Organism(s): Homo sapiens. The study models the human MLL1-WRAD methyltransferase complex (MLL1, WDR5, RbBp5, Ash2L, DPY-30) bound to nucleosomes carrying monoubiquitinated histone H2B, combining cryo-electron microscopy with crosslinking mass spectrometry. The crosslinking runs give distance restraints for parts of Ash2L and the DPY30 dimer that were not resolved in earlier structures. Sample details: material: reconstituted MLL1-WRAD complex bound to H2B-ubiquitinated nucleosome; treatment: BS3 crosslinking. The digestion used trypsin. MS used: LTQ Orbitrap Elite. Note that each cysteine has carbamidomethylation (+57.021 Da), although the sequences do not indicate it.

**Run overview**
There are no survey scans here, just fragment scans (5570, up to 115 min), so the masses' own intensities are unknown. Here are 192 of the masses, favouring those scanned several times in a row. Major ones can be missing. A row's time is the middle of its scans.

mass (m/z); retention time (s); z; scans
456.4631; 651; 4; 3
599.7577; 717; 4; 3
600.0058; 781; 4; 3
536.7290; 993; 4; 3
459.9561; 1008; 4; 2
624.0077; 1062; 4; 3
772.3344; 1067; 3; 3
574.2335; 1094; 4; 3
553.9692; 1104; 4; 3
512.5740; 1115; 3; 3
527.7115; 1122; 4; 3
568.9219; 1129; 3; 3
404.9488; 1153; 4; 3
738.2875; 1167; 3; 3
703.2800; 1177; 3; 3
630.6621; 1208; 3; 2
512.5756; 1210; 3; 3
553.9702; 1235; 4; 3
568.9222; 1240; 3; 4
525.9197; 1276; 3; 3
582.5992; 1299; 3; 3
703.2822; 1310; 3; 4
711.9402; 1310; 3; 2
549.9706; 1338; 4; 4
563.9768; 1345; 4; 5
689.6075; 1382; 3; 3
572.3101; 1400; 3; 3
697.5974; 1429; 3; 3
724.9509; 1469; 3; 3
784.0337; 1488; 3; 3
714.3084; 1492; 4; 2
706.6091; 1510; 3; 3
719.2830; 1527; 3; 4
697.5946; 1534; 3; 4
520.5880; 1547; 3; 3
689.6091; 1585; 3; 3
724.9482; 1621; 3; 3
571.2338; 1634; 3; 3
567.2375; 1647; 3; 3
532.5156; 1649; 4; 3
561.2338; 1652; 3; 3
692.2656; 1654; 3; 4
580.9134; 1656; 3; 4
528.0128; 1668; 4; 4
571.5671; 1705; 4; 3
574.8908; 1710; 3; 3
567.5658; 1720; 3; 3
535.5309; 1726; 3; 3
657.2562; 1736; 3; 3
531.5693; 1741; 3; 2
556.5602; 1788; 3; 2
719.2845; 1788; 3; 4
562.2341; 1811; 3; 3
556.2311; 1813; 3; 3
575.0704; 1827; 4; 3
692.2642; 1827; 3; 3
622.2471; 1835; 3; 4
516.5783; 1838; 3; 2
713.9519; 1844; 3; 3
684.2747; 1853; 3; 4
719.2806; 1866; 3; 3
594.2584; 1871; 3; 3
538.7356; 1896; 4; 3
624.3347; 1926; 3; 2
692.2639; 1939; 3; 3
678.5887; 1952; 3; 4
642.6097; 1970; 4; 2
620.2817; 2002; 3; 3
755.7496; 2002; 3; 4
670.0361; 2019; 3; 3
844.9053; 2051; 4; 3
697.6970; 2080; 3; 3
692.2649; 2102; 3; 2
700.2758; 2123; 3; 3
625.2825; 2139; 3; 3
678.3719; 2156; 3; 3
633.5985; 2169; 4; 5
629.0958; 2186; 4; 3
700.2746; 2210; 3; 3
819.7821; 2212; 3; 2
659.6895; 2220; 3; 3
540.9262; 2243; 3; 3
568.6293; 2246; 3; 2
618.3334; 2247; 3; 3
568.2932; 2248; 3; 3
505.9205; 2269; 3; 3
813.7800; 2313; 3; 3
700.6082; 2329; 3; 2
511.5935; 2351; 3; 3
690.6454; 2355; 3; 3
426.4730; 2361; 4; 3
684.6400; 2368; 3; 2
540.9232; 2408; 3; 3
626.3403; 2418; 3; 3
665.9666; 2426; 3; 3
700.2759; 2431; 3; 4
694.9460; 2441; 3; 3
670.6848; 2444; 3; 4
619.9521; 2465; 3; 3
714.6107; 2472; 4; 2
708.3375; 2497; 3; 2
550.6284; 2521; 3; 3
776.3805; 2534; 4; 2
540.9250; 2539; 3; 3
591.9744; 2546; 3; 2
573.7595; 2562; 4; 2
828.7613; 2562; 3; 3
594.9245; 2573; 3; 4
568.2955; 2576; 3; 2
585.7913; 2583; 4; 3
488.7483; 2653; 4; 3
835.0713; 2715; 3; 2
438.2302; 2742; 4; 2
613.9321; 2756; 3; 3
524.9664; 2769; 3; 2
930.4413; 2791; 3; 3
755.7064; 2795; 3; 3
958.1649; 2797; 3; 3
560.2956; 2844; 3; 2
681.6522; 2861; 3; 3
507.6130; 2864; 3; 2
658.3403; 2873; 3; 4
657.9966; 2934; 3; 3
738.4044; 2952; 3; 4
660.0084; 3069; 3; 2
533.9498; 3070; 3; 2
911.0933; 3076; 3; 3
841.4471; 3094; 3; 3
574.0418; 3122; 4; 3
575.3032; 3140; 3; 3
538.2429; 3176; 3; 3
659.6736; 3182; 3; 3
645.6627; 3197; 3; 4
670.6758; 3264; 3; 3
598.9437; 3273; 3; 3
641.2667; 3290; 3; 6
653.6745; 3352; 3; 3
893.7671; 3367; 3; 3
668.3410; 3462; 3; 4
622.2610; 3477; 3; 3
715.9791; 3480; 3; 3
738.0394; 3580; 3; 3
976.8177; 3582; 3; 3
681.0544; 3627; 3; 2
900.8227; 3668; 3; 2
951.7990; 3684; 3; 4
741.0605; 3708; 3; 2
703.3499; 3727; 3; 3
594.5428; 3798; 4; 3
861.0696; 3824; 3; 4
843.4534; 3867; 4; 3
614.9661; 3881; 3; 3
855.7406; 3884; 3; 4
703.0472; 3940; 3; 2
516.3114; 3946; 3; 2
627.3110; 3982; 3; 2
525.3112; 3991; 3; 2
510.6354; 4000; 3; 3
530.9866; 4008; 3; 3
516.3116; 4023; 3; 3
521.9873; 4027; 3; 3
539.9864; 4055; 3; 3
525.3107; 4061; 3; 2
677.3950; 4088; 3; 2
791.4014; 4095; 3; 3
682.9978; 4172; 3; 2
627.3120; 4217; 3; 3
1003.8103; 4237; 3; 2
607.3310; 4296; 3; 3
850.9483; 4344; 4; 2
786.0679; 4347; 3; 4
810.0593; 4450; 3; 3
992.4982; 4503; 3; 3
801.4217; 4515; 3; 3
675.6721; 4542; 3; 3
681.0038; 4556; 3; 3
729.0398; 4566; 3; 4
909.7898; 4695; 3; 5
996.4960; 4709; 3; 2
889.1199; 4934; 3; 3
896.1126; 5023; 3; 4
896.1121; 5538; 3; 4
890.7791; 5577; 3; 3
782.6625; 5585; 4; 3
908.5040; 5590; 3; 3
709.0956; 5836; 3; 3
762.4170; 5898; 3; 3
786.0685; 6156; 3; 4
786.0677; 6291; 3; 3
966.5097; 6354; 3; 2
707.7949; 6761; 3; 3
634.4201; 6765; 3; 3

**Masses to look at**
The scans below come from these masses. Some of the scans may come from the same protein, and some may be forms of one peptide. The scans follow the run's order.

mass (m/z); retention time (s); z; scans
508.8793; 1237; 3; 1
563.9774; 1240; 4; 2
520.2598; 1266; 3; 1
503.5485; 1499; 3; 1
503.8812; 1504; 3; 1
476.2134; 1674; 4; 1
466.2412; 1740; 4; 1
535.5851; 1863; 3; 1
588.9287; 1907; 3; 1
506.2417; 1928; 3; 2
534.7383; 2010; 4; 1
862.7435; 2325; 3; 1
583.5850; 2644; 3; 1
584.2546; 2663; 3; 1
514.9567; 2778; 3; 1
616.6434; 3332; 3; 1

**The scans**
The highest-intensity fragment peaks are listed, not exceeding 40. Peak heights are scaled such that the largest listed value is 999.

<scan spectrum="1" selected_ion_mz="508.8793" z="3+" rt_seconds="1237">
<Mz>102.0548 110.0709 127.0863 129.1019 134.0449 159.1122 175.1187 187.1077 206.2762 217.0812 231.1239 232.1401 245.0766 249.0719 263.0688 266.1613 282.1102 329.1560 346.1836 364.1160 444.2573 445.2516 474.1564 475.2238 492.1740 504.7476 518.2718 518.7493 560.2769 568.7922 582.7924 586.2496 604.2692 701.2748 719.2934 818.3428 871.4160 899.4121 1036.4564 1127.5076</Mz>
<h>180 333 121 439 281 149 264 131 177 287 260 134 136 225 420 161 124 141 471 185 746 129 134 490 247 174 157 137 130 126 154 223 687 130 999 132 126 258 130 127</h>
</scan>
Interpreted peaks:
102.0548 imm E
159.1122 int(SV-CO)
175.1187 y(1)
187.1077 int(SV)
217.0812 int(DT)
232.1401 y(2)
245.0766 int(DE)
263.0688 b(2)
329.1560 y(3)-NH3
346.1836 y(3)
364.1160 b(3)
475.2238 y(4)
492.1740 b(4)
604.2692 y(5)
719.2934 y(6)
Plausible peptides:
1) M[Oxidation]DTQAGSVDEENGR (99%)
Protein: Set1/Ash2 histone methyltransferase complex subunit ASH2 (ASH2L, Q9UBL3)

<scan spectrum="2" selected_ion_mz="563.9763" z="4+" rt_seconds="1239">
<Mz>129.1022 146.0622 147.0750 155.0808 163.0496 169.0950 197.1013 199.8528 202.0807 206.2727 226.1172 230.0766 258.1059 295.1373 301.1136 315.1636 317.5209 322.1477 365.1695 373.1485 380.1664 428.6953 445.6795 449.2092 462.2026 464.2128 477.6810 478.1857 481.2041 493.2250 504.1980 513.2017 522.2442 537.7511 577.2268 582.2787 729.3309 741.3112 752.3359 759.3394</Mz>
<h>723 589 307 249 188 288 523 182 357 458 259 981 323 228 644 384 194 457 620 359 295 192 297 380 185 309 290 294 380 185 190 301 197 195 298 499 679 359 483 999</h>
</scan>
Interpreted peaks:
741.3112 b(7)-H2O
759.3394 b(7)
Plausible peptides:
1) CVGAELEYDSEHSDWHGFD (60%)
2) anything else (40%)
Protein: Adipose-secreted signaling protein (ADISSP, Q9GZN8), if the peptide is right

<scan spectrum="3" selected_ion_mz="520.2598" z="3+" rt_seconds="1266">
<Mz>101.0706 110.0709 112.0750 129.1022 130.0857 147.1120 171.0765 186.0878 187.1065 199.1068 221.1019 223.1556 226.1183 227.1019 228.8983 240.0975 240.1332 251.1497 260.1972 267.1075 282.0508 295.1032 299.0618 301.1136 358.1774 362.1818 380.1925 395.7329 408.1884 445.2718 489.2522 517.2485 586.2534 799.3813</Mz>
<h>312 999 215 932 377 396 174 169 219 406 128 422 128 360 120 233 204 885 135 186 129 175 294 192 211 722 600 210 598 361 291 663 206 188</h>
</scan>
Interpreted peaks:
101.0706 imm Q
110.0709 imm H
129.1022 y(1)-H2O
130.0857 y(1)-NH3
147.1120 y(1)
186.0878 int(GQ)
199.1068 int(PE-CO)
223.1556 a(2)
227.1019 int(PE)
251.1497 b(2)
260.1972 y(2)
267.1075 int(EH)
301.1136 int(QDG)
362.1818 b(3)-H2O
380.1925 b(3)
445.2718 y(4)
489.2522 a(4)
517.2485 b(4)
586.2534 b(10)²⁺
799.3813 y(7)-NH3
Plausible peptides:
1) HLEHPEQQDGQLK (95%)
Protein: Involucrin (IVL, P07476)

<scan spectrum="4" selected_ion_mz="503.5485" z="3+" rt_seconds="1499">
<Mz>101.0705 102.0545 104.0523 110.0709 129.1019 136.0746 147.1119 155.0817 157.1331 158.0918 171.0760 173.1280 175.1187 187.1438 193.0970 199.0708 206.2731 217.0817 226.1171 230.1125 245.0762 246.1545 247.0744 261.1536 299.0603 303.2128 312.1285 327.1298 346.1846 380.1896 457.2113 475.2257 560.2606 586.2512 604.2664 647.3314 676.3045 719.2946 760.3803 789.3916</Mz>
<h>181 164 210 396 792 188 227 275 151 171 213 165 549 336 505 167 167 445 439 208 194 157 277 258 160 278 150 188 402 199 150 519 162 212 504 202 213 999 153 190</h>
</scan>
Compared with scan 1, the neutral mass is about 15.99 Da lighter. The peaks in common include that scan's y(1), y(3), y(4), y(5) and y(6). Shifted by that mass: that scan's b(2) to 247.0744.
Interpreted peaks:
101.0705 imm Q
102.0545 imm E
104.0523 imm M
158.0918 y(1)-NH3
175.1187 y(1)
247.0744 b(2)
346.1846 y(3)
457.2113 y(4)-H2O
475.2257 y(4)
586.2512 y(5)-H2O
604.2664 y(5)
719.2946 y(6)
Plausible peptides:
1) MDTQAGSVDEENGR (90%)
Protein: Set1/Ash2 histone methyltransferase complex subunit ASH2 (ASH2L, Q9UBL3)

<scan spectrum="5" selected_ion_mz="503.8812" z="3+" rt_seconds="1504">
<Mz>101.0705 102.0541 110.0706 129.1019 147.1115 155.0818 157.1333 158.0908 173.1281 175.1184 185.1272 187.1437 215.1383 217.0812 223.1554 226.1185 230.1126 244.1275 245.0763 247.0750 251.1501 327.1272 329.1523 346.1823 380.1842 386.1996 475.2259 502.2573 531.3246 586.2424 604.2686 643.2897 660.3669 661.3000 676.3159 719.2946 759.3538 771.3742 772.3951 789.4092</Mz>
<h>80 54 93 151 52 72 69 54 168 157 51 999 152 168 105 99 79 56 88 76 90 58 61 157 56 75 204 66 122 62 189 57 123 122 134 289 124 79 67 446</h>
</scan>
Interpreted peaks:
101.0705 imm Q
102.0541 imm E
158.0908 y(1)-NH3
175.1184 y(1)
226.1185 int(GSV-H2O)
244.1275 int(GSV)
247.0750 b(2)
346.1823 y(3)
475.2259 y(4)
604.2686 y(5)
719.2946 y(6)
Plausible peptides:
1) MDTQAGSVDEENGR isolated at M+1 (90%)
Protein: Set1/Ash2 histone methyltransferase complex subunit ASH2 (ASH2L, Q9UBL3)

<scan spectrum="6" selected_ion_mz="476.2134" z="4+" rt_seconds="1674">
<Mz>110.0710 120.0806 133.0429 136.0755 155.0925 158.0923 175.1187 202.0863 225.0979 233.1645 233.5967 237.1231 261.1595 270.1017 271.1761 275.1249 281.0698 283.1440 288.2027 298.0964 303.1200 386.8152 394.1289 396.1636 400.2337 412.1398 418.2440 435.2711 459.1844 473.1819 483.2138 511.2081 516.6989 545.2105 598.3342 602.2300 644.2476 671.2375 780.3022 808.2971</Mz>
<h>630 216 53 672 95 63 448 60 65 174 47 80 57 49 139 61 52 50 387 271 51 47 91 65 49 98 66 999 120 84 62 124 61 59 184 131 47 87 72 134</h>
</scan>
Interpreted peaks:
110.0710 imm H
120.0806 imm F
133.0429 imm C(cam)
136.0755 imm Y
158.0923 y(1)-NH3
175.1187 y(1)
225.0979 int(HS)
233.1645 int(FL-CO)
261.1595 int(FL)
270.1017 b(6)³⁺
271.1761 y(2)-NH3
275.1249 int(HH)
288.2027 y(2)
298.0964 b(2)
394.1289 b(3)-H2O
396.1636 int(HSGN)
412.1398 b(3)
418.2440 y(3)-NH3
435.2711 y(3)
473.1819 b(7)²⁺
483.2138 a(4)
511.2081 b(4)
516.6989 b(8)²⁺
545.2105 b(9)²⁺
598.3342 y(4)
602.2300 b(10)²⁺
671.2375 b(5)
780.3022 a(6)
808.2971 b(6)
Plausible peptides:
1) HCNVCHHSGNTYFLR (99%)
Protein: Set1/Ash2 histone methyltransferase complex subunit ASH2 (ASH2L, Q9UBL3)

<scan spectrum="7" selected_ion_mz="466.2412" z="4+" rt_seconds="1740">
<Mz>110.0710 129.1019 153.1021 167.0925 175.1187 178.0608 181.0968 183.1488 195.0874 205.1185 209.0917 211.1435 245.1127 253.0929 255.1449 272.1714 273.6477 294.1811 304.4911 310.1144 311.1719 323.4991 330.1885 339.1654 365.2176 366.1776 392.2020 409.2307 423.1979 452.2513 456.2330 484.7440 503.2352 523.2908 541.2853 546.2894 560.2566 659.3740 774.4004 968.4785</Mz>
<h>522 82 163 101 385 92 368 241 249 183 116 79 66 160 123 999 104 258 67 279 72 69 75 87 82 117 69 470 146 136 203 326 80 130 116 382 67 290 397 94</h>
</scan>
Interpreted peaks: no ion series assigned
Plausible peptides: no confident match

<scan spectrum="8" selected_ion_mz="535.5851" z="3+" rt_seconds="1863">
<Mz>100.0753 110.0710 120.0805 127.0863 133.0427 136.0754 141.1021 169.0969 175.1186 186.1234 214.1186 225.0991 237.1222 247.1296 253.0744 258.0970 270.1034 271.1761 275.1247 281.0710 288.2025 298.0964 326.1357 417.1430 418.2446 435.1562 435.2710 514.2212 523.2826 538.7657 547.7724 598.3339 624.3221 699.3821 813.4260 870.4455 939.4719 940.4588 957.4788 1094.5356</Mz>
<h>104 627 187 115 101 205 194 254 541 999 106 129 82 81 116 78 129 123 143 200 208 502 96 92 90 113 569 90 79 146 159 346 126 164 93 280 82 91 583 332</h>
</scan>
Against scan 6, this peptide measures about 297.09 Da lighter. Shared peaks include that scan's y(1), y(2), y(3) and y(4). Shifted by that mass: scan 6's b(4) to 214.1186 (b(2) here).
Interpreted peaks:
110.0710 imm H
120.0805 imm F
133.0427 imm C(cam)
136.0754 imm Y
175.1186 y(1)
186.1234 a(2)
214.1186 b(2)
225.0991 int(HS)
247.1296 int(HH-CO)
270.1034 int(CH-CO)
271.1761 y(2)-NH3
275.1247 int(HH)
288.2025 y(2)
298.0964 int(CH)
418.2446 y(3)-NH3
435.1562 int(CHH)
435.2710 y(3)
538.7657 y(9)-H2O²⁺
547.7724 y(9)²⁺
598.3339 y(4)
699.3821 y(5)
813.4260 y(6)
870.4455 y(7)
939.4719 y(8)-H2O
940.4588 y(8)-NH3
957.4788 y(8)
1094.5356 y(9)
Plausible peptides:
1) NVCHHSGNTYFLR (99%)
Protein: Set1/Ash2 histone methyltransferase complex subunit ASH2 (ASH2L, Q9UBL3)

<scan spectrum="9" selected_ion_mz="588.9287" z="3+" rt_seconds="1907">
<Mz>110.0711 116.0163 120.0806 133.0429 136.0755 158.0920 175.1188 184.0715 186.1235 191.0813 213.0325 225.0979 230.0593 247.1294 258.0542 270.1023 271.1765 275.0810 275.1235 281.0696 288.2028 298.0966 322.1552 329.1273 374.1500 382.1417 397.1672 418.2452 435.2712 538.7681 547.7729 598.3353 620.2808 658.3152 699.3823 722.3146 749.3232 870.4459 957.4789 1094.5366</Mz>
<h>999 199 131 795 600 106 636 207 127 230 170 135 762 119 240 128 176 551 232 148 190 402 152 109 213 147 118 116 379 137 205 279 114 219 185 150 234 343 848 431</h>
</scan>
Relative to scan 6, this peptide measures about 137.06 Da lighter. Shared peaks include scan 6's y(1), y(2), y(3) and y(4). Shifted by that mass: scan 6's b(3) to 275.0810 (b(2) here), b(4) to 374.1500 (b(3) here).
Interpreted peaks:
110.0711 imm H
120.0806 imm F
133.0429 a(1)
136.0755 imm Y
158.0920 y(1)-NH3
175.1188 y(1)
225.0979 int(HS)
247.1294 int(HH-CO)
258.0542 b(2)-NH3
270.1023 int(CH-CO)
271.1765 y(2)-NH3
275.0810 b(2)
275.1235 int(HH)
288.2028 y(2)
298.0966 int(CH)
374.1500 b(3)
397.1672 int(VCH)
418.2452 y(3)-NH3
435.2712 y(3)
538.7681 y(9)-H2O²⁺
547.7729 y(9)²⁺
598.3353 y(4)
699.3823 y(5)
870.4459 y(7)
957.4789 y(8)
1094.5366 y(9)
Plausible peptides:
1) CNVCHHSGNTYFLR (99%)
Protein: Set1/Ash2 histone methyltransferase complex subunit ASH2 (ASH2L, Q9UBL3)

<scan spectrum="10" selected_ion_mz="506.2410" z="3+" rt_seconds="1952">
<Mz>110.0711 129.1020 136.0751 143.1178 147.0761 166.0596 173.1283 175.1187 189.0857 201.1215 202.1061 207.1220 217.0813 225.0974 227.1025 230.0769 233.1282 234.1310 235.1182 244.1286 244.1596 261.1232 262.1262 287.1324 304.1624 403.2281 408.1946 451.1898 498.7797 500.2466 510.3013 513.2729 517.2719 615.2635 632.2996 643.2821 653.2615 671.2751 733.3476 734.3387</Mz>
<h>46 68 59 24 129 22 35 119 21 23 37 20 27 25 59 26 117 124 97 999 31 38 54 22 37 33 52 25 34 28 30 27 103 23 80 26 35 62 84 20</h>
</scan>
Interpreted peaks:
110.0711 imm H
136.0751 imm Y
175.1187 y(1)
207.1220 a(2)
235.1182 b(2)
287.1324 y(2)-NH3
304.1624 y(2)
403.2281 y(3)
451.1898 b(4)
500.2466 y(4)-NH3
517.2719 y(4)
615.2635 y(5)-NH3
632.2996 y(5)
643.2821 a(6)
653.2615 b(6)-H2O
671.2751 b(6)
733.3476 y(6)
Plausible peptides:
1) PHSEYGLTDNVER (99%)
Protein: Protein dpy-30 homolog (DPY30, Q9C005)

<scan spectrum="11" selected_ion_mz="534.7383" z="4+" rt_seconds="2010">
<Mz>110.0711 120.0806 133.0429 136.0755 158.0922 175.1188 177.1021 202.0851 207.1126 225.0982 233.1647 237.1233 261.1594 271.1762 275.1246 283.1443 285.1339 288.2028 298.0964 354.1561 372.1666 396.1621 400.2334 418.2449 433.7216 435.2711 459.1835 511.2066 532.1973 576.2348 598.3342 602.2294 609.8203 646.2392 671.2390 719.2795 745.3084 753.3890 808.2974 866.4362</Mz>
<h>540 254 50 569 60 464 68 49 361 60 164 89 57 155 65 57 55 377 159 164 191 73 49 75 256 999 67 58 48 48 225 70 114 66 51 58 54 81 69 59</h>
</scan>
Compared with scan 6, this peptide measures about 234.10 Da heavier. Recurring here: scan 6's y(1), y(2), y(3) and y(4). Moved by the same mass, divided by the ion's charge: that scan's b(2) to 532.1973 (b(4) here), b(3) to 646.2392 (b(5) here), b(4) to 745.3084 (b(6) here), b(10)²⁺ to 719.2795 (b(12)²⁺ here).
Interpreted peaks:
110.0711 imm H
120.0806 imm F
133.0429 imm C(cam)
136.0755 imm Y
158.0922 y(1)-NH3
175.1188 y(1)
207.1126 a(2)
225.0982 int(HS)
233.1647 int(FL-CO)
261.1594 int(FL)
271.1762 y(2)-NH3
275.1246 int(HH)
285.1339 int(FH)
288.2028 y(2)
298.0964 int(HC)
354.1561 b(3)-H2O
372.1666 b(3)
396.1621 int(HSGN)
418.2449 y(3)-NH3
435.2711 y(3)
511.2066 int(HCNV)
532.1973 b(4)
598.3342 y(4)
646.2392 b(5)
719.2795 b(12)²⁺
745.3084 b(6)
Plausible peptides:
1) SFHCNVCHHSGNTYFLR (99%)
Protein: Set1/Ash2 histone methyltransferase complex subunit ASH2 (ASH2L, Q9UBL3)

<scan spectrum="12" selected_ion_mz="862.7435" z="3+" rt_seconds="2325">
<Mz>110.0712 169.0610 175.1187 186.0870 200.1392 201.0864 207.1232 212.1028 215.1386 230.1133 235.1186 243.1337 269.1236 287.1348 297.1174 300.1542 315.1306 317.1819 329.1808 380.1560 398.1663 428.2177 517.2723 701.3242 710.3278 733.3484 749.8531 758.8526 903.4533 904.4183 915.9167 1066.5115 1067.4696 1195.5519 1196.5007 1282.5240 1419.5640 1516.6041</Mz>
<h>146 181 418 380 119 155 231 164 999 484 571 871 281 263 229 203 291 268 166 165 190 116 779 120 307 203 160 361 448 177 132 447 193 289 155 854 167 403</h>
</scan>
Against scan 10, this peptide measures about 1069.51 Da heavier. The peaks in common include that scan's y(1), y(4) and y(6).
Interpreted peaks:
110.0712 imm H
175.1187 y(1)
186.0870 int(GQ)
201.0864 int(AE)
207.1232 int(PH-CO)
212.1028 int(NP)
215.1386 a(2)
230.1133 int(QT)
235.1186 int(PH)
243.1337 b(2)
287.1348 y(2)-NH3
297.1174 int(EGQ-H2O)
300.1542 b(3)
315.1306 int(EGQ)
329.1808 int(TQV)
428.2177 b(4)
517.2723 y(4)
701.3242 y(12)-H2O²⁺
710.3278 y(12)²⁺
733.3484 y(6)
749.8531 y(13)-H2O²⁺
758.8526 y(13)²⁺
903.4533 y(8)
915.9167 y(16)²⁺
1066.5115 y(9)
1195.5519 y(10)
Plausible peptides:
1) LEGQTQVAENPHSEYGLTDNVER (99%)
Protein: Protein dpy-30 homolog (DPY30, Q9C005)

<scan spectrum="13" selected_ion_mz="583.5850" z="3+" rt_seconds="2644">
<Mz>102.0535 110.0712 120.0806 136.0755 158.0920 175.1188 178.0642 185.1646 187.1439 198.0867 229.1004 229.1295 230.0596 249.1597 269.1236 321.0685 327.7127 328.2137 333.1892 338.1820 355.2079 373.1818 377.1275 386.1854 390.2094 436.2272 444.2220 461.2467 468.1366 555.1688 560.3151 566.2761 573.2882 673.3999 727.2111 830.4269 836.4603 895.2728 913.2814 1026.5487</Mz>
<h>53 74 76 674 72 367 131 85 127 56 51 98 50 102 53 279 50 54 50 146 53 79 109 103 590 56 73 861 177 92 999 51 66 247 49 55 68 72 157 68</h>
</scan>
Interpreted peaks:
102.0535 imm E
120.0806 imm F
136.0755 imm Y
158.0920 y(1)-NH3
175.1188 y(1)
229.1295 y(2)-NH3
321.0685 b(2)
333.1892 y(3)
373.1818 y(4)-NH3
390.2094 y(4)
444.2220 y(5)-NH3
461.2467 y(5)
468.1366 b(3)
555.1688 b(4)
560.3151 y(6)
673.3999 y(7)
727.2111 b(6)
836.4603 y(8)
895.2728 b(8)-H2O
913.2814 b(8)
Plausible peptides:
1) CCFSGDGEYIVAGSAR (99%)
Protein: Retinoblastoma-binding protein 5 (RBBP5, Q15291)

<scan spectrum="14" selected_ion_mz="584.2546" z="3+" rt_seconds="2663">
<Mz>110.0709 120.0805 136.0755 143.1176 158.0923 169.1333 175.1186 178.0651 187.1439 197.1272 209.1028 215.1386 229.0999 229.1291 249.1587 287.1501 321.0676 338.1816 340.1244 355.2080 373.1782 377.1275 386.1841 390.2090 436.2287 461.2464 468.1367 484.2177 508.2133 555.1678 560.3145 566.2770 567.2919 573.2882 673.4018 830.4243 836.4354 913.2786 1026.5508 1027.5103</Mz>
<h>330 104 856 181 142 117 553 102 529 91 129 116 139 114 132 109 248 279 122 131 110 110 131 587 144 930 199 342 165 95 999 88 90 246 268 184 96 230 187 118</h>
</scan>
Interpreted peaks:
120.0805 imm F
136.0755 imm Y
158.0923 y(1)-NH3
175.1186 y(1)
229.1291 y(2)-NH3
321.0676 b(2)
373.1782 y(4)-NH3
390.2090 y(4)
461.2464 y(5)
468.1367 b(3)
555.1678 b(4)
560.3145 y(6)
673.4018 y(7)
913.2786 b(8)
Plausible peptides:
1) CCFSGDGEYIVAGSAR isolated at M+2 (99%)
Protein: Retinoblastoma-binding protein 5 (RBBP5, Q15291)

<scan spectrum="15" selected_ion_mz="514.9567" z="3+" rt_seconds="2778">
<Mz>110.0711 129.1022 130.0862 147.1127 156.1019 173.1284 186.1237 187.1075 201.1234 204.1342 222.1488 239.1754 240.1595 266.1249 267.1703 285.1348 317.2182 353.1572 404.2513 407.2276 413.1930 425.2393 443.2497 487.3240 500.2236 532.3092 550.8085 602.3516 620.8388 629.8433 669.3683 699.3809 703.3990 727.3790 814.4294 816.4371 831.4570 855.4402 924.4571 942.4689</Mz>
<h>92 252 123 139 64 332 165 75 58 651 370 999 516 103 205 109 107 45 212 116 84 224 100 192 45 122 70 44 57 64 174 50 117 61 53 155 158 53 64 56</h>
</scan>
Interpreted peaks: no ion series assigned
Plausible peptides: no reliable match

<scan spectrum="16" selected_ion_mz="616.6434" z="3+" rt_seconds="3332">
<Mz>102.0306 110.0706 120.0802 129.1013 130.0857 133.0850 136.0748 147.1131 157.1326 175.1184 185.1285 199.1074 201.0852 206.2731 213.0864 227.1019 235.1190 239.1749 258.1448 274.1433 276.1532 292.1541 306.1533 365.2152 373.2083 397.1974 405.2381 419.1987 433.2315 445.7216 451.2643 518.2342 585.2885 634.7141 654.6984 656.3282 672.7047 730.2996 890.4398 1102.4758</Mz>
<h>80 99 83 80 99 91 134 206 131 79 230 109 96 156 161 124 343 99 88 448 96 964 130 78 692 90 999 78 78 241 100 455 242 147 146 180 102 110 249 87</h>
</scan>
Interpreted peaks:
110.0706 imm H
129.1013 y(1)-H2O
130.0857 y(1)-NH3
136.0748 imm Y
147.1131 y(1)
258.1448 y(2)-H2O
276.1532 y(2)
373.2083 y(3)
397.1974 y(7)²⁺
445.7216 y(8)²⁺
518.2342 int(PDPHA)
585.2885 y(5)
656.3282 y(6)
890.4398 y(8)
Plausible peptides:
1) RYILAEPDPHAPDPEK (90%)
Protein: Set1/Ash2 histone methyltransferase complex subunit ASH2 (ASH2L, Q9UBL3)

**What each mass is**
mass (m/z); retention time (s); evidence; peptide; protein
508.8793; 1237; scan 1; M[Oxidation]DTQAGSVDEENGR; ASH2L
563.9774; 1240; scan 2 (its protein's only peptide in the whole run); CVGAELEYDSEHSDWHGFD (uncertain); ADISSP, if the peptide is right (rests on one peptide)
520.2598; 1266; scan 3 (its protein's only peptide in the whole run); HLEHPEQQDGQLK; IVL (rests on one peptide)
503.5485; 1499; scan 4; MDTQAGSVDEENGR; ASH2L
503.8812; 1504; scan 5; MDTQAGSVDEENGR isolated at M+1; ASH2L
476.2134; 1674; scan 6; HCNVCHHSGNTYFLR; ASH2L
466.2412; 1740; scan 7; unassigned; -
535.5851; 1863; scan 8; NVCHHSGNTYFLR; ASH2L
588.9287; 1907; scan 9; CNVCHHSGNTYFLR; ASH2L
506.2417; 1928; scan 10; PHSEYGLTDNVER; DPY30
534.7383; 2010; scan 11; SFHCNVCHHSGNTYFLR; ASH2L
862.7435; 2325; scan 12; LEGQTQVAENPHSEYGLTDNVER; DPY30
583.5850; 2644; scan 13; CCFSGDGEYIVAGSAR; RBBP5
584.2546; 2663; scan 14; CCFSGDGEYIVAGSAR isolated at M+2; RBBP5
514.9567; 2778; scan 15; unassigned; -
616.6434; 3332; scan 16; RYILAEPDPHAPDPEK; ASH2L

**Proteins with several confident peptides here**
- Scans 1, 4, 5, 6, 8, 9, 11 and 16: 6 peptides of Set1/Ash2 histone methyltransferase complex subunit ASH2 (ASH2L, Q9UBL3). These scans cover residues 95-108, 144-160 and 342-357 of its 628 residues.
- Scans 10 and 12: 2 peptides of Protein dpy-30 homolog (DPY30, Q9C005). These scans cover residues 7-29 of its 99 residues.